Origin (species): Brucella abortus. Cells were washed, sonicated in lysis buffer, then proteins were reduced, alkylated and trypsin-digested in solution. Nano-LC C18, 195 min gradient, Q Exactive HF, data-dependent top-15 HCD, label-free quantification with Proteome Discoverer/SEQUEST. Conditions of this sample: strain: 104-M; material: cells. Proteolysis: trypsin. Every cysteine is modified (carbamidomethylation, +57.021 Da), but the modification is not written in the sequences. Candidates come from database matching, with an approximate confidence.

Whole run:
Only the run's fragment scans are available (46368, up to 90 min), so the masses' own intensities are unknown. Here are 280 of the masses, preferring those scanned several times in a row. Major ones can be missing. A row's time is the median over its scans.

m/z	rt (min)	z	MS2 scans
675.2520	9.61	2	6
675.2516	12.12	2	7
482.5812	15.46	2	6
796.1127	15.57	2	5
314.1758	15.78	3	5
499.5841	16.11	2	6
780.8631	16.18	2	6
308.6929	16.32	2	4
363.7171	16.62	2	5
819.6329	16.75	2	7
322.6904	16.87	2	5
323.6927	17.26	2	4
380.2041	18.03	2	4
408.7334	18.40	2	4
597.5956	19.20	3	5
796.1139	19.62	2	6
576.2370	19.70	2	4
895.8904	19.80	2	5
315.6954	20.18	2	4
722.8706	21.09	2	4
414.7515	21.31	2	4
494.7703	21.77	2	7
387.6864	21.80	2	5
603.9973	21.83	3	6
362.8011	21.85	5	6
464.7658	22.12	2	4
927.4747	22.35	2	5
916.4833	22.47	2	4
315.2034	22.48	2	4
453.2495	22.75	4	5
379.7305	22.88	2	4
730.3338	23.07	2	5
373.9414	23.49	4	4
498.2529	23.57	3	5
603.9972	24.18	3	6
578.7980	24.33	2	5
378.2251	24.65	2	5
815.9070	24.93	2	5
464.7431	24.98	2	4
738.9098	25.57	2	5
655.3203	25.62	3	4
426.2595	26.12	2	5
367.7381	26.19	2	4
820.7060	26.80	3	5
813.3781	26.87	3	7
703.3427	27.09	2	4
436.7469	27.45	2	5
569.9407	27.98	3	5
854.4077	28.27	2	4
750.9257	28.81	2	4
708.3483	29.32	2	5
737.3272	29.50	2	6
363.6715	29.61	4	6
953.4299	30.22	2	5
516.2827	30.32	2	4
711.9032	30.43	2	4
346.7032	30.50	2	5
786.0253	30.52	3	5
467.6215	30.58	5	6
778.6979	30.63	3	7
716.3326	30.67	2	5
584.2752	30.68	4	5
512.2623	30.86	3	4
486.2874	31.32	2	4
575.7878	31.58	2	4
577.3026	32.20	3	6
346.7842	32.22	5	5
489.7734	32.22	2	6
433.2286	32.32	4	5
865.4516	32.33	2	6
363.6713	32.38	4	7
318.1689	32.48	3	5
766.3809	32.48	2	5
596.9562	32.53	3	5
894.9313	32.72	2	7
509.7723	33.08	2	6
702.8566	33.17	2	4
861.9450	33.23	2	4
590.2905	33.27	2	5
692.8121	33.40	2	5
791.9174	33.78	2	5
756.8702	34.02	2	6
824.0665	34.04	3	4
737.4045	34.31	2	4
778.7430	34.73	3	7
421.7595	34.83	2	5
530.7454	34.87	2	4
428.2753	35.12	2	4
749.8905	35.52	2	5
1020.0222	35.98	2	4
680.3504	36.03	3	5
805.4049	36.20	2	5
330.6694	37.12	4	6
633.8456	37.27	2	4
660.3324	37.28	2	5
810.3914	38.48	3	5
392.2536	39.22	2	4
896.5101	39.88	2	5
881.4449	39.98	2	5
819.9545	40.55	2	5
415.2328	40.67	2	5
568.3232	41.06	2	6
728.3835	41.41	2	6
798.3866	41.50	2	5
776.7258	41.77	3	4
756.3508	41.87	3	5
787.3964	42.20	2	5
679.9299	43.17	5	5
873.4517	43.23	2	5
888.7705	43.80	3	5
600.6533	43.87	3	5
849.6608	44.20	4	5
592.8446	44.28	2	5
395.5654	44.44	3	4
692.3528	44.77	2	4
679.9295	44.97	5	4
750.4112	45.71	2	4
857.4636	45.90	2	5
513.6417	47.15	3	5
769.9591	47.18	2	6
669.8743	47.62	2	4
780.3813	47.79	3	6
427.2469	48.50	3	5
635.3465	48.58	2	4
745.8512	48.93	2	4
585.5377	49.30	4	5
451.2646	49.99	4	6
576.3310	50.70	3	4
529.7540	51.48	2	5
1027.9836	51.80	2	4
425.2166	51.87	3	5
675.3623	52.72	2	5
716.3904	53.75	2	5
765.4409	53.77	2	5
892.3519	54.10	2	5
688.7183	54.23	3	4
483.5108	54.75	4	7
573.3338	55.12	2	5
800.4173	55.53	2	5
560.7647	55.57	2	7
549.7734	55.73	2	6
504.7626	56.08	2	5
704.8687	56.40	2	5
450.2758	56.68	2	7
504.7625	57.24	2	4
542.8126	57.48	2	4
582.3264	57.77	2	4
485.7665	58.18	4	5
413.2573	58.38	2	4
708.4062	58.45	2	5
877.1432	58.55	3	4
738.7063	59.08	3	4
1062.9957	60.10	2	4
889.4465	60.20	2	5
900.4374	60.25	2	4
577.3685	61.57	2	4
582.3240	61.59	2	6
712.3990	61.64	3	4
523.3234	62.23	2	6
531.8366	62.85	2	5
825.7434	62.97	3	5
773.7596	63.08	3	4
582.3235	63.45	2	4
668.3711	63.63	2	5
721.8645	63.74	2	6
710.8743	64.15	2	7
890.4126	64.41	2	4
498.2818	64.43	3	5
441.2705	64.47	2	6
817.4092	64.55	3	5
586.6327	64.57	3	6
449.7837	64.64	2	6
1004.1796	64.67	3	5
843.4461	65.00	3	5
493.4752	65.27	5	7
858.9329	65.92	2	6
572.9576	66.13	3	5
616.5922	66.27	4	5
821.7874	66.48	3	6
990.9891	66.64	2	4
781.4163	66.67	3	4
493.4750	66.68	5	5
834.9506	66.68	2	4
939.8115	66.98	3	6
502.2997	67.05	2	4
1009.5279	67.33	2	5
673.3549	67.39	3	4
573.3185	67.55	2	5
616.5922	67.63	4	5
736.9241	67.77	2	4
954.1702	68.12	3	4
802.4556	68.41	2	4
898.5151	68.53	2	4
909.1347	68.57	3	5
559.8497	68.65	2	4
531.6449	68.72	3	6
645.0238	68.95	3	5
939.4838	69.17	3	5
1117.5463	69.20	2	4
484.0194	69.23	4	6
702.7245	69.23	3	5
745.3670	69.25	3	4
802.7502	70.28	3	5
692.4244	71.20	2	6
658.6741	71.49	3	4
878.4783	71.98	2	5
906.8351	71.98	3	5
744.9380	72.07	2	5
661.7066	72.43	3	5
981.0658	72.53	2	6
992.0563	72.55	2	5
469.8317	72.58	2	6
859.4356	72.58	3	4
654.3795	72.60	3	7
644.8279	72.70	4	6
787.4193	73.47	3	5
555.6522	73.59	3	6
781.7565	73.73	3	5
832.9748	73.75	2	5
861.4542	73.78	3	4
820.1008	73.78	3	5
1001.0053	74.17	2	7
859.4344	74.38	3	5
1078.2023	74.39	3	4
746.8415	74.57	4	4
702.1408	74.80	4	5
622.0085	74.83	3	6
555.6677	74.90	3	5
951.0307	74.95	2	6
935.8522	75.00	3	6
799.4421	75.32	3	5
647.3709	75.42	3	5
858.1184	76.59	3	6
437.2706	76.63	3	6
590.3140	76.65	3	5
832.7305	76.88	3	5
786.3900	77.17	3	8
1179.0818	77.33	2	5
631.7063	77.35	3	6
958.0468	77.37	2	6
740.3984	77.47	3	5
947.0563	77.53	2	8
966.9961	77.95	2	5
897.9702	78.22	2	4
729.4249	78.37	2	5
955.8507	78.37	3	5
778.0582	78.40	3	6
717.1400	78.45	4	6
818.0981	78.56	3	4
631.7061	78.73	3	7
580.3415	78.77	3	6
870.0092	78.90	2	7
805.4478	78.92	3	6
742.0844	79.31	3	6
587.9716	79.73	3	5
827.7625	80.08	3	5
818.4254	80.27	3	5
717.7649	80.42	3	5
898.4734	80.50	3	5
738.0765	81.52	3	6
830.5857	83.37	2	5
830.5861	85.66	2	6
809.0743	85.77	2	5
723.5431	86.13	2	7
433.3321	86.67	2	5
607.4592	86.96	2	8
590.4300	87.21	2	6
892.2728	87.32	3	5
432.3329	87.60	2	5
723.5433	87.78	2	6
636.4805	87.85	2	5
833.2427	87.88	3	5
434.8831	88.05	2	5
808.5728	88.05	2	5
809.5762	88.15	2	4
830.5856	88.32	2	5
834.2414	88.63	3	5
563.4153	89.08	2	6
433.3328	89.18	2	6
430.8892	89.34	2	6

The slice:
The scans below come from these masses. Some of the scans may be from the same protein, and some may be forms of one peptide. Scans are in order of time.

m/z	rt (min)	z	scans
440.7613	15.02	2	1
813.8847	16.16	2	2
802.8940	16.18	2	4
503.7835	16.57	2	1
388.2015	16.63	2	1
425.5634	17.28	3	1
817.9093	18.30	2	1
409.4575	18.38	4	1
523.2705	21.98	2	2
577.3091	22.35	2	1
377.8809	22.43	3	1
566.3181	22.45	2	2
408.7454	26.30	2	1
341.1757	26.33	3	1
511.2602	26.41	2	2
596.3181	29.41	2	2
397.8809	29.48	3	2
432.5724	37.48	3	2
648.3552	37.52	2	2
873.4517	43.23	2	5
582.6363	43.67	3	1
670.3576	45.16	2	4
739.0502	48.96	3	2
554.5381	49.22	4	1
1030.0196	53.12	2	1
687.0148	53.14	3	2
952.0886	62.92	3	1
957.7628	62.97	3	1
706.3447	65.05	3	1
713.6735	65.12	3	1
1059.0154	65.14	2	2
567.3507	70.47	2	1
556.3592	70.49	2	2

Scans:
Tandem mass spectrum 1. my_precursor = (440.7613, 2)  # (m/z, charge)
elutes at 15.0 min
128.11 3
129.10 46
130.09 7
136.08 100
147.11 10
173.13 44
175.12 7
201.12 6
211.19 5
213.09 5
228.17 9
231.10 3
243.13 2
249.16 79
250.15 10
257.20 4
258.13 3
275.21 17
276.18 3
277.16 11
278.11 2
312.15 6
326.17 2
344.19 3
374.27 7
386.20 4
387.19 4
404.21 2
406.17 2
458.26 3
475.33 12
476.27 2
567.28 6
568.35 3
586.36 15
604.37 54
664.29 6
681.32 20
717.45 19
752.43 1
Match: YIETVKK
Chance of being right: 0.99
Peaks accounted for:
y(1)-H2O: 129.10
y(1)-NH3: 130.09
immonium Y: 136.08
y(1): 147.11
internal-TV-CO: 173.13
internal-TV: 201.12
internal-ET-H2O: 213.09
internal-VK: 228.17
internal-ET: 231.10
internal-IE: 243.13
a(2): 249.16
y(2)-H2O: 257.20
y(2): 275.21
b(2): 277.16
internal-IET-H2O: 326.17
internal-IET: 344.19
y(3): 374.27
internal-ETVK: 458.26
y(4): 475.33
y(5)-H2O: 586.36
y(5): 604.37
y(6): 717.45

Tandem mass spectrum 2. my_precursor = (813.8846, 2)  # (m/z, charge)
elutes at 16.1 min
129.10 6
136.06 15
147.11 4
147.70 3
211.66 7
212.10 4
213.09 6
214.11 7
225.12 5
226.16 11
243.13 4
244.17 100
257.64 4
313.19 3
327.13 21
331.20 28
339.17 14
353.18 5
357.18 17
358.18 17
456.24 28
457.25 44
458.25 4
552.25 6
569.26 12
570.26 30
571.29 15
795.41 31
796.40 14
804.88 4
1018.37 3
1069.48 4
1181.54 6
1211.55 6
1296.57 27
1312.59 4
Match: AAATTAAASAEKDDPSK + a sodium ion in place of a proton (+21.982 Da) (site open)
Chance of being right: 0.40
Runners-up: something else, probability 0.60
Peaks accounted for:
y(1)-H2O: 129.10
y(1): 147.11
y(3)-H2O: 313.19
y(3): 331.20
prec-H2O²⁺: 804.88
y(10): 1069.48
b(13): 1181.54
y(12): 1211.55
b(14): 1296.57

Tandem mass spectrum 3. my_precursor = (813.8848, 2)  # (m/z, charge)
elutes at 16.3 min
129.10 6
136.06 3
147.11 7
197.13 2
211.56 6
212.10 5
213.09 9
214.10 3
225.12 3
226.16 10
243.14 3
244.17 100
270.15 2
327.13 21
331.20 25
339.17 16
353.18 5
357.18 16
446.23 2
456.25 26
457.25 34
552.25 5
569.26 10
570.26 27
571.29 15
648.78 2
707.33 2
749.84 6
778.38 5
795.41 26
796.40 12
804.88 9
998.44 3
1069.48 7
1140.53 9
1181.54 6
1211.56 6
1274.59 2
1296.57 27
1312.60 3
Match: AAATTAAASAEKDDPSK plus a sodium ion in place of a proton (+21.982 Da), site not determined
Chance of being right: 0.90
Peaks accounted for:
y(1)-H2O: 129.10
y(1): 147.11
y(3): 331.20
y(4): 446.23
b(14)²⁺: 648.78
y(14)²⁺: 707.33
y(16)²⁺: 778.38
prec-H2O²⁺: 804.88
y(9): 998.44
y(10): 1069.48
y(11): 1140.53
b(13): 1181.54
y(12): 1211.56
b(14): 1296.57
y(13): 1312.60

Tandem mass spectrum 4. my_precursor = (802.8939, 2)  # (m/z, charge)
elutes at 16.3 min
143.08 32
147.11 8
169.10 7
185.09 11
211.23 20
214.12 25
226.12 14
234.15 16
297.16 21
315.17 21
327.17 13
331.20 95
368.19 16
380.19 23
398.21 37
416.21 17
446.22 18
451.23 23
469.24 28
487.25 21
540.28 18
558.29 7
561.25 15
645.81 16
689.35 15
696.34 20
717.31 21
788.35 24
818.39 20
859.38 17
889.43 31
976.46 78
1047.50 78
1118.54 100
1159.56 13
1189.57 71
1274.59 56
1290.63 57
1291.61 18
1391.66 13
Compared with scan 3, the neutral mass is about 21.98 Da lighter. Recurring here: that scan's y(1), y(3) and y(4). Shifted by that mass: scan 3's b(13) to 1159.56, b(14) to 1274.59, y(9) to 976.46, y(10) to 1047.50, y(11) to 1118.54.
Match: AAATTAAASAEKDDPSK
Chance of being right: 0.99
Peaks accounted for:
b(2): 143.08
y(1): 147.11
internal-PS: 185.09
b(3): 214.12
y(2): 234.15
b(4)-H2O: 297.16
b(4): 315.17
y(3): 331.20
b(5)-H2O: 398.21
b(5): 416.21
y(4): 446.22
b(6)-H2O: 469.24
b(6): 487.25
b(7)-H2O: 540.28
b(7): 558.29
y(5): 561.25
y(13)²⁺: 645.81
y(6): 689.35
y(14)²⁺: 696.34
y(7): 818.39
y(8): 889.43
y(9): 976.46
y(10): 1047.50
y(11): 1118.54
b(13): 1159.56
y(12): 1189.57
b(14): 1274.59
y(13): 1290.63
y(14): 1391.66

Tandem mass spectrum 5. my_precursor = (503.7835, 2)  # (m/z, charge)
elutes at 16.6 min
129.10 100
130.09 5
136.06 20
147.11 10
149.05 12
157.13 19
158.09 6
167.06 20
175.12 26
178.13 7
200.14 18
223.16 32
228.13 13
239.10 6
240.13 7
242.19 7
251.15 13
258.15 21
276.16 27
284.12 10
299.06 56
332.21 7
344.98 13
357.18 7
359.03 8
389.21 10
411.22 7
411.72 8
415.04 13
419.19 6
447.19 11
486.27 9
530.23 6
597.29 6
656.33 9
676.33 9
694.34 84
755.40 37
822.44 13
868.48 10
Match: ALKPGEYTK
Chance of being right: 0.99
Peaks accounted for:
y(1)-H2O: 129.10
y(1)-NH3: 130.09
y(1): 147.11
a(2): 157.13
internal-PGE: 284.12
y(3): 411.22
y(7)²⁺: 411.72
internal-PGEY: 447.19
y(5): 597.29
y(6)-H2O: 676.33
y(6): 694.34
y(7): 822.44

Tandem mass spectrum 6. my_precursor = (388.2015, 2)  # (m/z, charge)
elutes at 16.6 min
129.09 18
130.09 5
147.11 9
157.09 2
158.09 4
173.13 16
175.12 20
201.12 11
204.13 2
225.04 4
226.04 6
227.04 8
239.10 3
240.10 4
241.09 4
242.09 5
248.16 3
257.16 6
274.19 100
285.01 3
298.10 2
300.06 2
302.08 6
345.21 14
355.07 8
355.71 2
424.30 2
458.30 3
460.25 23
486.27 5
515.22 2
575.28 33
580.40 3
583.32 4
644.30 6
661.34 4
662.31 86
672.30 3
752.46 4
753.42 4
Match: ISDADVR
Chance of being right: 0.99
Peaks accounted for:
y(1)-NH3: 158.09
a(2): 173.13
y(1): 175.12
b(2): 201.12
y(2)-NH3: 257.16
y(2): 274.19
y(4): 460.25
y(5): 575.28
y(6)-H2O: 644.30
y(6): 662.31

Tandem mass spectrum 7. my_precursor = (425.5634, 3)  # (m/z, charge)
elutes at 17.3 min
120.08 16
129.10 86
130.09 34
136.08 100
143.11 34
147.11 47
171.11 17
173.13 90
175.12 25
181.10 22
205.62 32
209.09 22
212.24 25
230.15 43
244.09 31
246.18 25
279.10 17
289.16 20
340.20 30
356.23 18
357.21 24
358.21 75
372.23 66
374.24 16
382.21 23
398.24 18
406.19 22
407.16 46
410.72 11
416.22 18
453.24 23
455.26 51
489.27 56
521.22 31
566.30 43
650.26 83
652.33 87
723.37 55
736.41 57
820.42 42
Match: TKQPPAYDQVK
Chance of being right: 0.99
Peaks accounted for:
y(1)-NH3: 130.09
immonium Y: 136.08
y(1): 147.11
b(2): 230.15
internal-DQ: 244.09
y(2): 246.18
internal-YD: 279.10
b(3)-H2O: 340.20
y(3)-H2O: 356.23
y(3)-NH3: 357.21
b(3): 358.21
y(3): 374.24
internal-YDQ: 407.16
y(7)²⁺: 410.72
b(4): 455.26
y(4): 489.27
y(5): 652.33
y(6): 723.37
y(7): 820.42

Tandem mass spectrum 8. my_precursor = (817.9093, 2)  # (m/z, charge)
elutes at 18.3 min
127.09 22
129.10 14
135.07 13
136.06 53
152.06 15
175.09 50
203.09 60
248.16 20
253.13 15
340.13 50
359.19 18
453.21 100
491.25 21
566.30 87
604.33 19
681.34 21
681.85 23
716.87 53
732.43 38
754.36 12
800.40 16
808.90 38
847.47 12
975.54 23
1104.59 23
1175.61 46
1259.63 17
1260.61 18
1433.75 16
Match: AMAGEAEKDKLDQTK
Chance of being right: 0.99
Peaks accounted for:
y(1)-H2O: 129.10
a(2): 175.09
b(2): 203.09
y(2): 248.16
y(3)-NH3: 359.19
y(4): 491.25
y(5): 604.33
y(12)²⁺: 681.34
y(13)²⁺: 716.87
y(6): 732.43
prec-H2O²⁺: 808.90
y(7): 847.47
y(8): 975.54
y(9): 1104.59
y(10): 1175.61

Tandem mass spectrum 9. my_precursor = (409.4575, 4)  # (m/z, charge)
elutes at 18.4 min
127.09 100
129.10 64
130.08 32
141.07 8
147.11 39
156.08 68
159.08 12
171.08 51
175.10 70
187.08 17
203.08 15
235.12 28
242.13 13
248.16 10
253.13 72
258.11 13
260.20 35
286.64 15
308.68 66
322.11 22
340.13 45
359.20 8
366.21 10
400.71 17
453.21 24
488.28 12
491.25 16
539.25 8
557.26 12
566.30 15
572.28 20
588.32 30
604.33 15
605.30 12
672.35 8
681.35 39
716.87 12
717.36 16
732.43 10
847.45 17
The same neutral mass as scan 8, in a different charge state and at about the same time. Shared peaks include that scan's b(2), y(2), y(4), y(5), y(6), y(7), y(12)²⁺ and y(13)²⁺.
Match: AMAGEAEKDKLDQTK
Chance of being right: 0.99
Peaks accounted for:
y(1)-NH3: 130.08
y(1): 147.11
b(2): 203.08
y(2): 248.16
internal-AGE: 258.11
y(3)-NH3: 359.20
y(8)²⁺: 488.28
y(4): 491.25
y(10)²⁺: 588.32
y(5): 604.33
y(12)-H2O²⁺: 672.35
y(12)²⁺: 681.35
y(13)²⁺: 716.87
y(13)²⁺ 13C: 717.36
y(6): 732.43
y(7): 847.45

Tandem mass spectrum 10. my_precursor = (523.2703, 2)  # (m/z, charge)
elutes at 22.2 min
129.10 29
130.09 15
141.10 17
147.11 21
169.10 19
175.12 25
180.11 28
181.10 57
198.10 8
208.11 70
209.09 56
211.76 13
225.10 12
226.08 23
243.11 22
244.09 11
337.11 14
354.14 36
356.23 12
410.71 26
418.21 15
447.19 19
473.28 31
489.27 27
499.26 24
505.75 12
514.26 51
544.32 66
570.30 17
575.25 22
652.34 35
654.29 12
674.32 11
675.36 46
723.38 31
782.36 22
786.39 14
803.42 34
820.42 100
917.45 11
Relative to scan 7, this peptide measures about 229.14 Da lighter. The peaks in common include scan 7's y(1), y(4), y(5), y(6), y(7) and y(7)²⁺.
Match: QPPAYDQVK
Chance of being right: 0.99
Peaks accounted for:
y(1)-NH3: 130.09
internal-PA-CO: 141.10
y(1): 147.11
internal-PA: 169.10
b(2)-H2O: 208.11
b(2)-NH3: 209.09
internal-DQ: 244.09
y(3)-H2O: 356.23
y(7)²⁺: 410.71
internal-PAYD: 447.19
y(4): 489.27
prec-H2O²⁺: 514.26
internal-PAYDQ: 575.25
y(5): 652.34
b(6)-H2O: 654.29
internal-PAYDQV: 674.32
y(6): 723.38
b(7)-H2O: 782.36
y(7): 820.42
Likely co-fragmented peptide: QNQMANAIR (2+), giving y(1) 175.12, b(2) 243.11, y(4) 473.28, y(5) 544.32, y(6) 675.36, y(7) 803.42

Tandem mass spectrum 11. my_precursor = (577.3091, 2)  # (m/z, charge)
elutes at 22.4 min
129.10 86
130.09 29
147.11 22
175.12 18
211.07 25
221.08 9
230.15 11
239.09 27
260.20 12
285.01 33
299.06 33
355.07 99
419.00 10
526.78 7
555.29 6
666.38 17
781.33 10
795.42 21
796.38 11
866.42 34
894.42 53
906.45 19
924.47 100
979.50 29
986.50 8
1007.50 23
Match: TKEEAEAIIK with a sodium ion in place of a proton (+21.982 Da) (unlocalised)
Chance of being right: 0.90
Peaks accounted for:
y(1)-H2O: 129.10
y(1)-NH3: 130.09
y(1): 147.11
b(2): 230.15
y(2): 260.20
y(9)²⁺: 526.78
y(6): 666.38
b(7): 781.33
y(7): 795.42
a(8): 866.42
b(8): 894.42
y(8)-H2O: 906.45
y(8): 924.47
b(9): 1007.50

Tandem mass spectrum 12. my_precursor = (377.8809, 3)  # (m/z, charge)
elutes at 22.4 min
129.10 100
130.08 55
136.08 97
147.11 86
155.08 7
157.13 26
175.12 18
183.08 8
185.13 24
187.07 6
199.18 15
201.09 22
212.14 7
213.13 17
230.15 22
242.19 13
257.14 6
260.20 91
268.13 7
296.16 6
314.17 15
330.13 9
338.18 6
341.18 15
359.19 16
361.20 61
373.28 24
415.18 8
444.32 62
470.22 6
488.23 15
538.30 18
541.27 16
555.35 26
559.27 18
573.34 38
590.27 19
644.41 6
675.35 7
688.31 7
Compared with scan 11, the neutral mass is about 21.98 Da lighter. Recurring here: that scan's b(2), y(1) and y(2).
Match: TKEEAEAIIK
Chance of being right: 0.99
Peaks accounted for:
y(1)-H2O: 129.10
y(1): 147.11
internal-AI-CO: 157.13
internal-EA-H2O: 183.08
internal-AI: 185.13
internal-EA: 201.09
b(2)-H2O: 212.14
b(2)-NH3: 213.13
b(2): 230.15
y(2)-H2O: 242.19
y(2): 260.20
internal-EAI-H2O: 296.16
internal-EAI: 314.17
internal-EEA: 330.13
b(3)-H2O: 341.18
b(3): 359.19
y(3): 373.28
y(4): 444.32
b(4)-H2O: 470.22
b(4): 488.23
b(5)-H2O: 541.27
y(5)-H2O: 555.35
b(5): 559.27
b(6): 688.31

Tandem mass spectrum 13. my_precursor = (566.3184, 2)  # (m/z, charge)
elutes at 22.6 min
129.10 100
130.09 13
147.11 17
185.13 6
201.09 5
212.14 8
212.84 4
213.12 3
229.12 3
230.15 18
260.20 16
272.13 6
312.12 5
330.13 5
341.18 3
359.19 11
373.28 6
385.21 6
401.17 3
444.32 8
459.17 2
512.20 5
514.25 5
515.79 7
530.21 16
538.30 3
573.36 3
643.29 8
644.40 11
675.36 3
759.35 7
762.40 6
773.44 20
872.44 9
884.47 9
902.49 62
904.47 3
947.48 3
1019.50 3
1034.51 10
Same neutral mass as scan 12, at another charge and at about the same time. Recurring here: scan 12's b(2), b(3), y(1), y(2), y(3) and y(4).
Match: TKEEAEAIIK
Chance of being right: 0.99
Peaks accounted for:
y(1)-H2O: 129.10
y(1): 147.11
internal-AI: 185.13
internal-EA: 201.09
b(2)-H2O: 212.14
b(2)-NH3: 213.12
b(2): 230.15
y(2): 260.20
internal-AEA: 272.13
internal-EEA-H2O: 312.12
internal-EEA: 330.13
b(3)-H2O: 341.18
b(3): 359.19
y(3): 373.28
internal-AEAI: 385.21
internal-EAEA: 401.17
y(4): 444.32
internal-EEAE: 459.17
y(9)²⁺: 515.79
y(5): 573.36
y(6): 644.40
b(7): 759.35
y(7): 773.44
b(8): 872.44
y(8)-H2O: 884.47
y(8): 902.49

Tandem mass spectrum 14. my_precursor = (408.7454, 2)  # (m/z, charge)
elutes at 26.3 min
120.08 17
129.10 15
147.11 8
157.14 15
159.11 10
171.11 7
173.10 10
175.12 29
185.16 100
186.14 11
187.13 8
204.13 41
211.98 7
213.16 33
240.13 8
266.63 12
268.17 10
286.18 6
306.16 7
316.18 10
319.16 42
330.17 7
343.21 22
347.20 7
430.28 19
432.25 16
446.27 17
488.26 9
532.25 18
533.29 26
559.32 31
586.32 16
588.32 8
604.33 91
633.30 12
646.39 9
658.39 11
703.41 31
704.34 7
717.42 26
Match: VLATIN[Deamidated]GK
Chance of being right: 0.99
Peaks accounted for:
y(1)-H2O: 129.10
y(1): 147.11
y(2): 204.13
b(2): 213.16
internal-LAT-H2O: 268.17
internal-LAT: 286.18
y(3): 319.16
y(4): 432.25
y(5): 533.29
y(6)-H2O: 586.32
y(6): 604.33
y(7): 717.42

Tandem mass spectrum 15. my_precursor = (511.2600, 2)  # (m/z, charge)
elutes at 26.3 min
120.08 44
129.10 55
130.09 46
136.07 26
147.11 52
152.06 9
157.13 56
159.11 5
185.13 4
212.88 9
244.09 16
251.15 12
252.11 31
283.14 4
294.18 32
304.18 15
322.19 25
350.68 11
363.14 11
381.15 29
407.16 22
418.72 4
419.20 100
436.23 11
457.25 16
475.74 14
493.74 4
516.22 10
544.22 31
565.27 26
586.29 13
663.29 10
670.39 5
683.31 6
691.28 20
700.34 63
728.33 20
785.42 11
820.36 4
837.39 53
Match: ALHNEYFK
Chance of being right: 0.99
Peaks accounted for:
immonium F: 120.08
y(1)-H2O: 129.10
y(1)-NH3: 130.09
immonium Y: 136.07
y(1): 147.11
a(2): 157.13
b(2): 185.13
internal-NE: 244.09
internal-LH: 251.15
internal-HN: 252.11
b(5)²⁺: 283.14
y(2): 294.18
b(3)-H2O: 304.18
b(3): 322.19
internal-HNE-H2O: 363.14
internal-HNE: 381.15
internal-NEY: 407.16
y(6)²⁺: 419.20
b(4): 436.23
y(3): 457.25
y(7)²⁺: 475.74
internal-HNEY: 544.22
b(5): 565.27
y(4): 586.29
y(5)-NH3: 683.31
a(6): 700.34
b(6): 728.33
y(6)-NH3: 820.36
y(6): 837.39

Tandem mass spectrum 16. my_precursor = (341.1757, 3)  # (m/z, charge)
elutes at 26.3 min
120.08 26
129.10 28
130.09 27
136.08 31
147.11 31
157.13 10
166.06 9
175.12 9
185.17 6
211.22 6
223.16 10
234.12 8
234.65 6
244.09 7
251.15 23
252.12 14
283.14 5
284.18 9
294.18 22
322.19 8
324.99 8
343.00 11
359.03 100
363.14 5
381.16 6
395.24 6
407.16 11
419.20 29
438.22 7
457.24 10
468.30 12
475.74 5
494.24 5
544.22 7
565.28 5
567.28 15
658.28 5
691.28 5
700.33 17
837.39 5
Same neutral mass as scan 15, at another charge and at about the same time. Shared peaks include scan 15's b(5), b(5)²⁺, y(1), y(2), y(3), y(6), y(6)²⁺ and y(7)²⁺.
Match: ALHNEYFK
Chance of being right: 0.99
Peaks accounted for:
immonium F: 120.08
y(1)-H2O: 129.10
y(1)-NH3: 130.09
immonium Y: 136.08
y(1): 147.11
a(2): 157.13
internal-LH-CO: 223.16
internal-NE: 244.09
internal-LH: 251.15
b(5)²⁺: 283.14
y(2): 294.18
b(3): 322.19
internal-HNE-H2O: 363.14
internal-HNE: 381.16
internal-NEY: 407.16
y(6)²⁺: 419.20
y(3): 457.24
y(7)²⁺: 475.74
internal-LHNE: 494.24
internal-HNEY: 544.22
b(5): 565.28
y(5): 700.33
y(6): 837.39

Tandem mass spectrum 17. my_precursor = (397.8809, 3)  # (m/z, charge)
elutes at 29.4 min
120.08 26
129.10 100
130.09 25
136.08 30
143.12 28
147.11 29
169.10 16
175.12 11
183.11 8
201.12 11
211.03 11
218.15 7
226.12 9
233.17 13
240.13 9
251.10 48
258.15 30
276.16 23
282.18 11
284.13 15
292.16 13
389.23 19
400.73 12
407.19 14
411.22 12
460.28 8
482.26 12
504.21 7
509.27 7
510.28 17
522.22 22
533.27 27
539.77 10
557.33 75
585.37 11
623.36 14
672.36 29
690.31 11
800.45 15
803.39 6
Match: IDYKDPAIEK
Chance of being right: 0.99
Peaks accounted for:
y(1)-H2O: 129.10
immonium Y: 136.08
y(1): 147.11
a(2): 201.12
y(2)-H2O: 258.15
y(2): 276.16
internal-PAI: 282.18
internal-DPA: 284.13
y(7)²⁺: 400.73
internal-DYK: 407.19
internal-PAIE: 411.22
y(4): 460.28
y(8)²⁺: 482.26
internal-DYKD: 522.22
y(9)²⁺: 539.77
y(5): 557.33
y(6): 672.36
y(7): 800.45
b(7): 803.39

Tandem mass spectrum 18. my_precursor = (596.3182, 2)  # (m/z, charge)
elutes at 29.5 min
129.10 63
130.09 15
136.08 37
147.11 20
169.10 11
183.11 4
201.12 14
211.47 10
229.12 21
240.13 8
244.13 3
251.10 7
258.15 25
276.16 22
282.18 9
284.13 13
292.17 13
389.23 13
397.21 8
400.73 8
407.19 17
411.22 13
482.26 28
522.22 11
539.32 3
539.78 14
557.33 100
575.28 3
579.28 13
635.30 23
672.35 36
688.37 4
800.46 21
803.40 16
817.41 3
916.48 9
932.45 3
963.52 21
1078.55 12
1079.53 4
Same neutral mass as scan 17, in a different charge state and at about the same time. The peaks in common include scan 17's y(1), y(2), y(5), y(6), y(7), y(7)²⁺, y(8)²⁺ and y(9)²⁺.
Match: IDYKDPAIEK
Chance of being right: 0.99
Peaks accounted for:
y(1)-H2O: 129.10
y(1)-NH3: 130.09
immonium Y: 136.08
y(1): 147.11
internal-PA: 169.10
a(2): 201.12
b(2): 229.12
internal-KD: 244.13
y(2)-H2O: 258.15
y(2): 276.16
internal-PAI: 282.18
internal-DPA: 284.13
internal-YK: 292.17
internal-DPAI: 397.21
y(7)²⁺: 400.73
internal-DYK: 407.19
internal-PAIE: 411.22
y(8)²⁺: 482.26
internal-DYKD: 522.22
y(5)-H2O: 539.32
y(9)²⁺: 539.78
y(5): 557.33
b(5): 635.30
y(6): 672.35
y(7): 800.46
b(7): 803.40
b(8): 916.48
y(8): 963.52
y(9): 1078.55

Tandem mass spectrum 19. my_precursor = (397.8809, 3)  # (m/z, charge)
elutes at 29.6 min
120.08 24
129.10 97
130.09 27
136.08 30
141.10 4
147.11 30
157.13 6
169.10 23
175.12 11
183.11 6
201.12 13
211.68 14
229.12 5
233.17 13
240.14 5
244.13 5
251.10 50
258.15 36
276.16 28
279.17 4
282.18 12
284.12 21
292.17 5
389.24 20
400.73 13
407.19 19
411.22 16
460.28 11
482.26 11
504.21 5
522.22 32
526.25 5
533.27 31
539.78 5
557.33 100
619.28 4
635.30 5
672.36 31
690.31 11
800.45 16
Same precursor as scan 17 and at about the same time. Shared peaks include scan 17's y(2), y(4), y(5), y(6), y(7), y(7)²⁺, y(8)²⁺ and y(9)²⁺.
Match: IDYKDPAIEK
Chance of being right: 0.99
Peaks accounted for:
y(1)-H2O: 129.10
immonium Y: 136.08
internal-PA-CO: 141.10
y(1): 147.11
internal-PA: 169.10
a(2): 201.12
b(2): 229.12
internal-KD: 244.13
y(2)-H2O: 258.15
y(2): 276.16
y(5)²⁺: 279.17
internal-PAI: 282.18
internal-DPA: 284.12
internal-YK: 292.17
y(3): 389.24
y(7)²⁺: 400.73
internal-DYK: 407.19
internal-PAIE: 411.22
y(4): 460.28
y(8)²⁺: 482.26
internal-DYKD: 522.22
y(9)²⁺: 539.78
y(5): 557.33
b(5): 635.30
y(6): 672.36
y(7): 800.45

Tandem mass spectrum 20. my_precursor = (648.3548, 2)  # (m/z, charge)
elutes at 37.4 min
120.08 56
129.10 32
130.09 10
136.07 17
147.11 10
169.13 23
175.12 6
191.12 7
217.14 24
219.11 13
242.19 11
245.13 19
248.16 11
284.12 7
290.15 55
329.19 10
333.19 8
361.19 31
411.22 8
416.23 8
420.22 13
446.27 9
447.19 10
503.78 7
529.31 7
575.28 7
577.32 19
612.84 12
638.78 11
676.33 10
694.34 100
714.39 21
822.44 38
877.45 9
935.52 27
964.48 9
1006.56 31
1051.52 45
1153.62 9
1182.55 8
Relative to scan 5, the neutral mass is about 289.14 Da heavier. Shared peaks include that scan's y(1), y(3), y(6) and y(7).
Match: AAFALKPGEYTK
Chance of being right: 0.99
Peaks accounted for:
immonium F: 120.08
y(1)-H2O: 129.10
y(1)-NH3: 130.09
y(1): 147.11
internal-AF-CO: 191.12
internal-AF: 219.11
internal-LK: 242.19
y(2): 248.16
internal-PGE: 284.12
b(3): 290.15
a(4): 333.19
b(4): 361.19
y(3): 411.22
internal-PGEY: 447.19
y(9)²⁺: 503.78
y(10)²⁺: 577.32
y(11)²⁺: 612.84
y(6)-H2O: 676.33
y(6): 694.34
y(7): 822.44
y(8): 935.52
y(9): 1006.56

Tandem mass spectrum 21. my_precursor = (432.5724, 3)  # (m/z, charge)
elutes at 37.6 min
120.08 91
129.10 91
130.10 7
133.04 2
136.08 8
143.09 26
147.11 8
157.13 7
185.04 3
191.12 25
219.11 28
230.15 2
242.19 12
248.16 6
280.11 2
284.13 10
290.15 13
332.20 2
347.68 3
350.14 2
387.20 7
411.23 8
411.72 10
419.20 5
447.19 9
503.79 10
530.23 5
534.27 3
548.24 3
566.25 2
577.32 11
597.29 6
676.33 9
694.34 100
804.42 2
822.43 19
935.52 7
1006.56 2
Same neutral mass as scan 20, in a different charge state and at about the same time. Recurring here: that scan's y(2), y(3), y(6), y(7), y(8), y(9), y(9)²⁺ and y(10)²⁺.
Match: AAFALKPGEYTK
Chance of being right: 0.99
Peaks accounted for:
immonium F: 120.08
y(1)-H2O: 129.10
immonium Y: 136.08
y(1): 147.11
internal-AF-CO: 191.12
internal-AF: 219.11
y(2)-H2O: 230.15
internal-LK: 242.19
y(2): 248.16
internal-PGE: 284.13
b(3): 290.15
internal-FAL: 332.20
y(6)²⁺: 347.68
internal-GEY: 350.14
y(3): 411.23
y(7)²⁺: 411.72
internal-PGEY: 447.19
y(9)²⁺: 503.79
internal-PGEYT: 548.24
y(10)²⁺: 577.32
y(5): 597.29
y(6)-H2O: 676.33
y(6): 694.34
y(7)-H2O: 804.42
y(7): 822.43
y(8): 935.52
y(9): 1006.56

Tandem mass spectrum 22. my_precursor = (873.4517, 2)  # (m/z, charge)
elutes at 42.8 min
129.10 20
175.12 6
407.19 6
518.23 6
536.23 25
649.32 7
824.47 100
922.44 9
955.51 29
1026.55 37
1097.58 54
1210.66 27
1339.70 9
Match: YDKEIAAMPPQVEVR
Chance of being right: 0.99
Peaks accounted for:
y(1): 175.12
b(3): 407.19
b(4)-H2O: 518.23
b(4): 536.23
b(5): 649.32
y(7): 824.47
b(8): 922.44
y(8): 955.51
y(9): 1026.55
y(10): 1097.58
y(11): 1210.66
y(12): 1339.70

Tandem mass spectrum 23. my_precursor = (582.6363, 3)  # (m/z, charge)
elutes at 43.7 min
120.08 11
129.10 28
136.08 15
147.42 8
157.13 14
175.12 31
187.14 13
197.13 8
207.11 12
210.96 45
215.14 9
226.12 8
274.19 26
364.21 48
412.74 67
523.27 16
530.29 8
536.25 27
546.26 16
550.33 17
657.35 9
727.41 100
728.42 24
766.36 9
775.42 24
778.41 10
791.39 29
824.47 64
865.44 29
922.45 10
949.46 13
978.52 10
The same neutral mass as scan 22, at another charge. The peaks in common include scan 22's b(8), y(1) and y(7).
Match: YDKEIAAMPPQVEVR
Chance of being right: 0.90
Peaks accounted for:
immonium Y: 136.08
y(1): 175.12
internal-PQ: 226.12
y(2): 274.19
y(6)²⁺: 364.21
y(7)²⁺: 412.74
y(6): 727.41
b(7): 791.39
y(7): 824.47
b(8): 922.45

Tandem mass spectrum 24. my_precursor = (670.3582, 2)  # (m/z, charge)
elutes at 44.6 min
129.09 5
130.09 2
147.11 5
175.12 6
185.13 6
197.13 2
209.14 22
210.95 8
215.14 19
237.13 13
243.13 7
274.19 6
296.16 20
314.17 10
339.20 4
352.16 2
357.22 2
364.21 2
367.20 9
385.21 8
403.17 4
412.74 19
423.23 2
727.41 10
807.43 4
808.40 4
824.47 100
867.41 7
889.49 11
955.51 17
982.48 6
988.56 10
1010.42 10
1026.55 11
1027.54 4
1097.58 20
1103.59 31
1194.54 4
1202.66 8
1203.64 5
Against scan 23, the neutral mass is about 406.19 Da lighter. Recurring here: scan 23's y(1), y(2), y(6), y(6)²⁺, y(7) and y(7)²⁺. Shifted by that mass: that scan's b(7) to 385.21 (b(4) here).
Match: EIAAMPPQVEVR
Chance of being right: 0.99
Peaks accounted for:
y(1): 175.12
internal-IA: 185.13
a(2): 215.14
b(2): 243.13
y(2): 274.19
b(3)-H2O: 296.16
b(3): 314.17
a(4): 357.22
y(6)²⁺: 364.21
b(4)-H2O: 367.20
b(4): 385.21
y(7)²⁺: 412.74
y(6): 727.41
y(7)-NH3: 807.43
y(7): 824.47
y(8): 955.51
y(9): 1026.55
y(10): 1097.58

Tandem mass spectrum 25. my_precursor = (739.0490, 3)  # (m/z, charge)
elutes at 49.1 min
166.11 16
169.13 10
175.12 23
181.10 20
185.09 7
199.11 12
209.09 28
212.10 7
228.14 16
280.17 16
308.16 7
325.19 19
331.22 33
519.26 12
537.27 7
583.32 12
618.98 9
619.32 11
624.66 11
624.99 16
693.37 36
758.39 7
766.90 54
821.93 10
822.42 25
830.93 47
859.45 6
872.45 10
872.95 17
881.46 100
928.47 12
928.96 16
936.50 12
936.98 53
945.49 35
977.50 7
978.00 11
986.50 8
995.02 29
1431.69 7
Match: EPVQTQFGYHVIQLEDRR
Chance of being right: 0.99
Peaks accounted for:
y(2)²⁺: 166.11
y(1): 175.12
a(2): 199.11
b(2)-H2O: 209.09
internal-VQ: 228.14
b(3)-H2O: 308.16
internal-PVQ: 325.19
y(2): 331.22
b(5)-H2O: 537.27
y(9)²⁺: 583.32
y(11)²⁺: 693.37
y(12)-NH3²⁺: 758.39
y(12)²⁺: 766.90
y(13)-H2O²⁺: 821.93
y(13)-NH3²⁺: 822.42
y(13)²⁺: 830.93
y(14)-H2O²⁺: 872.45
y(14)-NH3²⁺: 872.95
y(14)²⁺: 881.46
y(15)-NH3²⁺: 936.98
y(15)²⁺: 945.49
y(16)-NH3²⁺: 986.50
y(16)²⁺: 995.02

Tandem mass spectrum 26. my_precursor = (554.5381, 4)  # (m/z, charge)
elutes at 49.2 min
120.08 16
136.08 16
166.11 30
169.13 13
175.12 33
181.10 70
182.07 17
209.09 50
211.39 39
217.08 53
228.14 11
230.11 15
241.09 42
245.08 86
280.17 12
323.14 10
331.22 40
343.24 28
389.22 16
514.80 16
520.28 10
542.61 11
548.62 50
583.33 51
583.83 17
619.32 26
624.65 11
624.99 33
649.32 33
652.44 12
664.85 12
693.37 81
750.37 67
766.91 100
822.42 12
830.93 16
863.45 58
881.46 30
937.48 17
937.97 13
The same neutral mass as scan 25, in a different charge state and at about the same time. The peaks in common include that scan's y(1), y(2), y(2)²⁺, y(9)²⁺, y(11)²⁺, y(12)²⁺, y(13)²⁺ and y(14)²⁺.
Match: EPVQTQFGYHVIQLEDRR
Chance of being right: 0.99
Peaks accounted for:
immonium F: 120.08
immonium Y: 136.08
y(2)²⁺: 166.11
y(1): 175.12
b(2)-H2O: 209.09
internal-ED-CO: 217.08
internal-VQ: 228.14
internal-QT: 230.11
internal-ED: 245.08
y(2): 331.22
y(9)³⁺: 389.22
y(8)²⁺: 514.80
y(9)²⁺: 583.33
y(10)²⁺: 664.85
y(11)²⁺: 693.37
y(12)²⁺: 766.91
y(13)-NH3²⁺: 822.42
y(13)²⁺: 830.93
y(14)²⁺: 881.46

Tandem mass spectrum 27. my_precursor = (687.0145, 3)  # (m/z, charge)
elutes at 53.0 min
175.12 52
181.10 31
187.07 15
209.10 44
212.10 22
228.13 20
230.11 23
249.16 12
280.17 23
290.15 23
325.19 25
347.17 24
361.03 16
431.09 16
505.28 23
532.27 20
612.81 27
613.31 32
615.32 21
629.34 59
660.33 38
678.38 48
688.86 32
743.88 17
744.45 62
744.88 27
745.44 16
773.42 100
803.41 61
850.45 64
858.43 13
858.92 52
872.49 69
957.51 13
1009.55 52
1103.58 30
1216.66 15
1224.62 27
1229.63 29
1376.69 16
Against scan 26, the neutral mass is about 156.10 Da lighter. The peaks in common include that scan's y(1). Moved by the same mass, divided by the ion's charge: that scan's y(9)²⁺ to 505.28 (y(8)²⁺ here), y(11)²⁺ to 615.32 (y(10)²⁺ here), y(12)²⁺ to 688.86 (y(11)²⁺ here), y(14)²⁺ to 803.41 (y(13)²⁺ here).
Match: EPVQTQFGYHVIQLEDR
Chance of being right: 0.99
Peaks accounted for:
y(1): 175.12
internal-QT-H2O: 212.10
internal-VQ: 228.13
internal-QT: 230.11
y(2): 290.15
internal-PVQ: 325.19
y(8)²⁺: 505.28
y(4): 532.27
y(10)²⁺: 615.32
y(5): 660.33
y(11)²⁺: 688.86
y(12)-H2O²⁺: 743.88
y(6): 773.42
y(13)²⁺: 803.41
y(14)-H2O²⁺: 858.43
y(14)-NH3²⁺: 858.92
y(7): 872.49
y(8): 1009.55
y(10): 1229.63
y(11): 1376.69

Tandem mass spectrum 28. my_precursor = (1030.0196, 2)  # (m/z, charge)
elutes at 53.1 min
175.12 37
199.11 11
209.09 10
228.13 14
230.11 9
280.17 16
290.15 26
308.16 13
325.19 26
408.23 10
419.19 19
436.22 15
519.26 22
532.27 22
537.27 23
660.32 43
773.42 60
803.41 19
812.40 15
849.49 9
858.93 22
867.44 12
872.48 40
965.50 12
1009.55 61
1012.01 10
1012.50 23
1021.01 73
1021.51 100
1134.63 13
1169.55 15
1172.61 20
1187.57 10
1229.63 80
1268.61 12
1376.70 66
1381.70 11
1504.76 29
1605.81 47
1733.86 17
The same neutral mass as scan 27, at another charge and at about the same time. The peaks in common include scan 27's y(4), y(5), y(6), y(7), y(8), y(10), y(11) and y(13)²⁺.
Match: EPVQTQFGYHVIQLEDR
Chance of being right: 0.99
Peaks accounted for:
y(1): 175.12
a(2): 199.11
b(2)-H2O: 209.09
internal-VQ: 228.13
internal-QT: 230.11
y(2): 290.15
b(3)-H2O: 308.16
internal-PVQ: 325.19
y(3): 419.19
b(4)-H2O: 436.22
y(4): 532.27
b(5)-H2O: 537.27
y(5): 660.32
y(6): 773.42
y(13)²⁺: 803.41
b(7)-H2O: 812.40
y(14)-NH3²⁺: 858.93
y(14)²⁺: 867.44
y(7): 872.48
y(16)²⁺: 965.50
y(8): 1009.55
prec-H2O²⁺: 1021.01
prec-NH3²⁺: 1021.51
b(10)-H2O: 1169.55
y(9): 1172.61
y(10): 1229.63
b(11)-H2O: 1268.61
y(11): 1376.70
b(12)-H2O: 1381.70
y(12): 1504.76
y(13): 1605.81
y(14): 1733.86

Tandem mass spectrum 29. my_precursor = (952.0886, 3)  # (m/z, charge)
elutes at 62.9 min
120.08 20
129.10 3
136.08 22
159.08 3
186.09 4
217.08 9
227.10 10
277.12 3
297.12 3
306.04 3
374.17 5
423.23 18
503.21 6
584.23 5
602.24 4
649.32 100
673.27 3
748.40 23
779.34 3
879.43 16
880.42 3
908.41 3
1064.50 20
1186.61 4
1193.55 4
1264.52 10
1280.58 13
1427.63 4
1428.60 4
Match: ASSTDGTASSGGDLGYFSEGQMVPEFEK
Chance of being right: 0.90
Peaks accounted for:
immonium F: 120.08
y(1)-H2O: 129.10
immonium Y: 136.08
b(2): 159.08
internal-GQ: 186.09
internal-TD: 217.08
internal-PE: 227.10
internal-EF: 277.12
internal-PEF: 374.17
y(3): 423.23
internal-PEFE: 503.21
b(7)-H2O: 602.24
y(5): 649.32
b(8)-H2O: 673.27
y(7): 879.43
y(9): 1064.50
y(10): 1193.55
b(15): 1264.52
y(11): 1280.58

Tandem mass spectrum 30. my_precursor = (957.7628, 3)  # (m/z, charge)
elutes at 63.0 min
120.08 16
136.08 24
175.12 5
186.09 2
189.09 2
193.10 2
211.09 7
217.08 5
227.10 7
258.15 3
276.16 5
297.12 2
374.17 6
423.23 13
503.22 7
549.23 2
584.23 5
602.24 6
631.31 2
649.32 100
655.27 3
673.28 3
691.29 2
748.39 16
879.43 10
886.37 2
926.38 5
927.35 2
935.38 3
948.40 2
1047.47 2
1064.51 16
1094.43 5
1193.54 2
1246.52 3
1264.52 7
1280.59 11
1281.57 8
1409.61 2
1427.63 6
Match: ASSTDGTASSGGDLGYFSEGQM[Oxidation]VPEFEK isolated at M+1
Chance of being right: 0.85
Runners-up: something else, probability 0.15
Peaks accounted for:
immonium F: 120.08
immonium Y: 136.08
internal-GQ: 186.09
internal-ST: 189.09
internal-TD: 217.08
internal-PE: 227.10
y(2)-H2O: 258.15
y(2): 276.16
internal-PEF: 374.17
y(3): 423.23
internal-PEFE: 503.22
b(7)-H2O: 602.24
y(5)-H2O: 631.31
y(5): 649.32
b(8)-H2O: 673.28
b(8): 691.29
y(6): 748.39
b(13): 1094.43
b(15)-H2O: 1246.52
b(15): 1264.52
b(16)-H2O: 1409.61

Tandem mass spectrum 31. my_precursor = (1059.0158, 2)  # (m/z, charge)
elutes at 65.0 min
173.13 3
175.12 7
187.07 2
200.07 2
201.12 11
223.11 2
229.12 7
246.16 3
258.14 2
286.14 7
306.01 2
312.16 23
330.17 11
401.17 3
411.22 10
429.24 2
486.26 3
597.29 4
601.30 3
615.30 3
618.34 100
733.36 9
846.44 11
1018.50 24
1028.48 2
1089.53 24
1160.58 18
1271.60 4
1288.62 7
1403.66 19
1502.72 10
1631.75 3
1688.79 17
Match: DITVGEVDQAAGDLDPQFAR
Chance of being right: 0.99
Peaks accounted for:
y(1): 175.12
internal-GE: 187.07
a(2): 201.12
b(2): 229.12
y(2): 246.16
internal-TVG: 258.14
internal-VGE: 286.14
b(3)-H2O: 312.16
b(3): 330.17
internal-GEVD: 401.17
b(4)-H2O: 411.22
b(4): 429.24
b(5): 486.26
b(6)-H2O: 597.29
y(5)-NH3: 601.30
b(6): 615.30
y(5): 618.34
y(6): 733.36
y(7): 846.44
y(9): 1018.50
b(10): 1028.48
y(10): 1089.53
y(11): 1160.58
b(13): 1271.60
y(12): 1288.62
y(13): 1403.66
y(14): 1502.72
y(15): 1631.75
y(16): 1688.79

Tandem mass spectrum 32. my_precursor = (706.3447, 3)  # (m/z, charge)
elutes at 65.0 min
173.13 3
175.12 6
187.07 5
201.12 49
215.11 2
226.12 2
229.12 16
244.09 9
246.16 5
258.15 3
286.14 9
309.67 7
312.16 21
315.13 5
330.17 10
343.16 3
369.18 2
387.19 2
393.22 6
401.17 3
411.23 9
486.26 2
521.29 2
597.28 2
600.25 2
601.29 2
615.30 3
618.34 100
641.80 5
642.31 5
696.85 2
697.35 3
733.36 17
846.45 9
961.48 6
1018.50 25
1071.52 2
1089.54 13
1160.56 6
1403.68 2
Same neutral mass as scan 31, in a different charge state and at about the same time. Recurring here: scan 31's y(2), y(5), y(6), y(7), y(9), y(10), y(11) and y(13).
Match: DITVGEVDQAAGDLDPQFAR
Chance of being right: 0.99
Peaks accounted for:
y(1): 175.12
internal-GE: 187.07
a(2): 201.12
internal-PQ: 226.12
b(2): 229.12
internal-DQ: 244.09
y(2): 246.16
internal-TVG: 258.15
internal-VGE: 286.14
y(5)²⁺: 309.67
b(3)-H2O: 312.16
internal-DQA: 315.13
b(3): 330.17
internal-VDQ: 343.16
y(3): 393.22
internal-GEVD: 401.17
b(4)-H2O: 411.23
b(5): 486.26
y(4): 521.29
b(6)-H2O: 597.28
b(6): 615.30
y(5): 618.34
y(6): 733.36
y(7): 846.45
y(8): 961.48
y(9): 1018.50
y(10)-H2O: 1071.52
y(10): 1089.54
y(11): 1160.56
y(13): 1403.68

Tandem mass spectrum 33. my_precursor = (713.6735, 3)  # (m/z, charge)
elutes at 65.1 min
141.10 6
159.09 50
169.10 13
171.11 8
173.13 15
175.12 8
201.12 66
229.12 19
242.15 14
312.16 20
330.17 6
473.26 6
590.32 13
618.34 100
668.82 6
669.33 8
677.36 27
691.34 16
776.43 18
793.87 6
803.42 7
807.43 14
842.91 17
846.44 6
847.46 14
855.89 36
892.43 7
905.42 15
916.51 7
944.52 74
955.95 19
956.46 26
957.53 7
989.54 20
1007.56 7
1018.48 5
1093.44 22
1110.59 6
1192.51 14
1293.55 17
Match: DITVGEVDQAAGDLDPQFAR and a sodium ion in place of a proton (+21.982 Da), position not fixed by the fragments
Chance of being right: 0.40
Runners-up: something else, probability 0.60
Peaks accounted for:
y(1): 175.12
a(2): 201.12
b(2): 229.12
b(3)-H2O: 312.16
b(3): 330.17
y(5): 618.34
y(7): 846.44
y(16)²⁺: 855.89
y(17)²⁺: 905.42
y(18)²⁺: 955.95
b(13): 1293.55

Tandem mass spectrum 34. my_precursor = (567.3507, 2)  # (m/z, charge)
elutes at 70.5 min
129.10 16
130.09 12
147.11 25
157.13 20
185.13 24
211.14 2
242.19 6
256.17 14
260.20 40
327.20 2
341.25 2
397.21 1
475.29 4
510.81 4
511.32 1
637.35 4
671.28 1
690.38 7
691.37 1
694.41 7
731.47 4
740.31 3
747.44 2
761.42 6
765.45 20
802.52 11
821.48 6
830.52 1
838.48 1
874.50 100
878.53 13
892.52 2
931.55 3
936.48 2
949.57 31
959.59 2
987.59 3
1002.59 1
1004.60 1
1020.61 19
Match: LAALAALIDIK with a sodium ion in place of a proton (+21.982 Da); the site is not settled
Chance of being right: 0.90
Peaks accounted for:
y(1)-H2O: 129.10
y(1)-NH3: 130.09
y(1): 147.11
a(2): 157.13
b(2): 185.13
y(2)-H2O: 242.19
b(3): 256.17
y(2): 260.20
internal-AALA: 327.20
y(3): 397.21
y(9)²⁺: 475.29
y(10)²⁺: 510.81
y(6): 694.41
y(7)-H2O: 747.44
y(7): 765.45
b(9): 874.50
y(8): 878.53
y(9)-H2O: 931.55
y(9): 949.57
a(10): 959.59
b(10): 987.59
y(10)-H2O: 1002.59
y(10): 1020.61

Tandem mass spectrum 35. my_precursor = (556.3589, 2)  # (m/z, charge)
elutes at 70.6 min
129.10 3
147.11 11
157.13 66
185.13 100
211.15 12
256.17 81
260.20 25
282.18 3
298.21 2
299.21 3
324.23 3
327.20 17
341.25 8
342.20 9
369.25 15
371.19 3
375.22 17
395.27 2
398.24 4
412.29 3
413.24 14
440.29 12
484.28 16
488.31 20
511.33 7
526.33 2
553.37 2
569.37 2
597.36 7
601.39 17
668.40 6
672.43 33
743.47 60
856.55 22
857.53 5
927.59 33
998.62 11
Relative to scan 34, this peptide measures about 21.98 Da lighter. Recurring here: scan 34's b(2), b(3), y(1) and y(2). Shifted by that mass: that scan's y(3) to 375.22, y(6) to 672.43, y(7) to 743.47, y(8) to 856.55, y(9) to 927.59.
Match: LAALAALIDIK
Chance of being right: 0.99
Peaks accounted for:
y(1)-H2O: 129.10
y(1): 147.11
a(2): 157.13
b(2): 185.13
b(3): 256.17
y(2): 260.20
internal-ALI: 298.21
internal-AALA: 327.20
a(4): 341.25
internal-LID: 342.20
b(4): 369.25
y(3): 375.22
a(5): 412.29
internal-ALID: 413.24
b(5): 440.29
y(4): 488.31
b(6): 511.33
y(5): 601.39
y(6): 672.43
y(7): 743.47
y(8): 856.55
y(9): 927.59
y(10): 998.62

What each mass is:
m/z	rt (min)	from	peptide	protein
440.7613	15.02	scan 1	YIETVKK	Parvulin-like PPIase (Q57AV6)
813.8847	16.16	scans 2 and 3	AAATTAAASAEKDDPSK, carrying a sodium ion in place of a proton (+21.982 Da) at an undetermined site	Parvulin-like PPIase (Q57AV6)
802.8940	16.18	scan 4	AAATTAAASAEKDDPSK	Parvulin-like PPIase (Q57AV6)
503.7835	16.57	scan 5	ALKPGEYTK	Parvulin-like PPIase (Q57AV6)
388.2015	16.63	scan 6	ISDADVR	Parvulin-like PPIase (Q57AV6)
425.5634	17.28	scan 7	TKQPPAYDQVK	Parvulin-like PPIase (Q57AV6)
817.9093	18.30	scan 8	AMAGEAEKDKLDQTK	Parvulin-like PPIase (Q57AV6)
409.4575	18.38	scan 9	AMAGEAEKDKLDQTK	Parvulin-like PPIase (Q57AV6)
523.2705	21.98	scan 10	QPPAYDQVK	Parvulin-like PPIase (Q57AV6)
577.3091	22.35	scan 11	TKEEAEAIIK with a sodium ion in place of a proton (+21.982 Da) (unlocalised)	Parvulin-like PPIase (Q57AV6)
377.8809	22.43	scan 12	TKEEAEAIIK	Parvulin-like PPIase (Q57AV6)
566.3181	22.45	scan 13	TKEEAEAIIK	Parvulin-like PPIase (Q57AV6)
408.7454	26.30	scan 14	VLATIN[Deamidated]GK	Parvulin-like PPIase (Q57AV6)
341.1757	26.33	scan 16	ALHNEYFK	Parvulin-like PPIase (Q57AV6)
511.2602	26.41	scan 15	ALHNEYFK	Parvulin-like PPIase (Q57AV6)
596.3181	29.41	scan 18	IDYKDPAIEK	Parvulin-like PPIase (Q57AV6)
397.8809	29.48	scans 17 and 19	IDYKDPAIEK	Parvulin-like PPIase (Q57AV6)
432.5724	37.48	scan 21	AAFALKPGEYTK	Parvulin-like PPIase (Q57AV6)
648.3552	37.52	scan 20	AAFALKPGEYTK	Parvulin-like PPIase (Q57AV6)
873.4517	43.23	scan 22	YDKEIAAMPPQVEVR	Parvulin-like PPIase (Q57AV6)
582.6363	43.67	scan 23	YDKEIAAMPPQVEVR	Parvulin-like PPIase (Q57AV6)
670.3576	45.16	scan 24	EIAAMPPQVEVR	Parvulin-like PPIase (Q57AV6)
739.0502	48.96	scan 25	EPVQTQFGYHVIQLEDRR	Parvulin-like PPIase (Q57AV6)
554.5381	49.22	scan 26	EPVQTQFGYHVIQLEDRR	Parvulin-like PPIase (Q57AV6)
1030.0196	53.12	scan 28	EPVQTQFGYHVIQLEDR	Parvulin-like PPIase (Q57AV6)
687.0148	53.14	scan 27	EPVQTQFGYHVIQLEDR	Parvulin-like PPIase (Q57AV6)
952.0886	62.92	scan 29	ASSTDGTASSGGDLGYFSEGQMVPEFEK	Parvulin-like PPIase (Q57AV6)
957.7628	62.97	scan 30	ASSTDGTASSGGDLGYFSEGQM[Oxidation]VPEFEK isolated at M+1	Parvulin-like PPIase (Q57AV6)
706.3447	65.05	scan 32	DITVGEVDQAAGDLDPQFAR	Parvulin-like PPIase (Q57AV6)
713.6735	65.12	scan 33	DITVGEVDQAAGDLDPQFAR + a sodium ion in place of a proton (+21.982 Da) (site open) (only a guess)	Parvulin-like PPIase (Q57AV6), if the peptide is right
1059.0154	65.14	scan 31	DITVGEVDQAAGDLDPQFAR	Parvulin-like PPIase (Q57AV6)
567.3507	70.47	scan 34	LAALAALIDIK + a sodium ion in place of a proton (+21.982 Da) (site open)	Parvulin-like PPIase (Q57AV6)
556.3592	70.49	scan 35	LAALAALIDIK	Parvulin-like PPIase (Q57AV6)

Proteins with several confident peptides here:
- Scans 1, 3, 4, 5, 6, 7, 8, 9, 10, 11, 12, 13, 14, 15, 16, 17, 18, 19, 20, 21, 22, 23, 24, 25, 26, 27, 28, 29, 30, 31, 32, 34 and 35: 19 peptides of Parvulin-like PPIase (BruAb1_1919, Q57AV6). These scans cover residues 46-90, 98-123, 136-143, 150-156, 159-173, 181-190, 204-272, 284-290 and 297-306 of its 331 residues. Scans 2 and 33 may belong here too.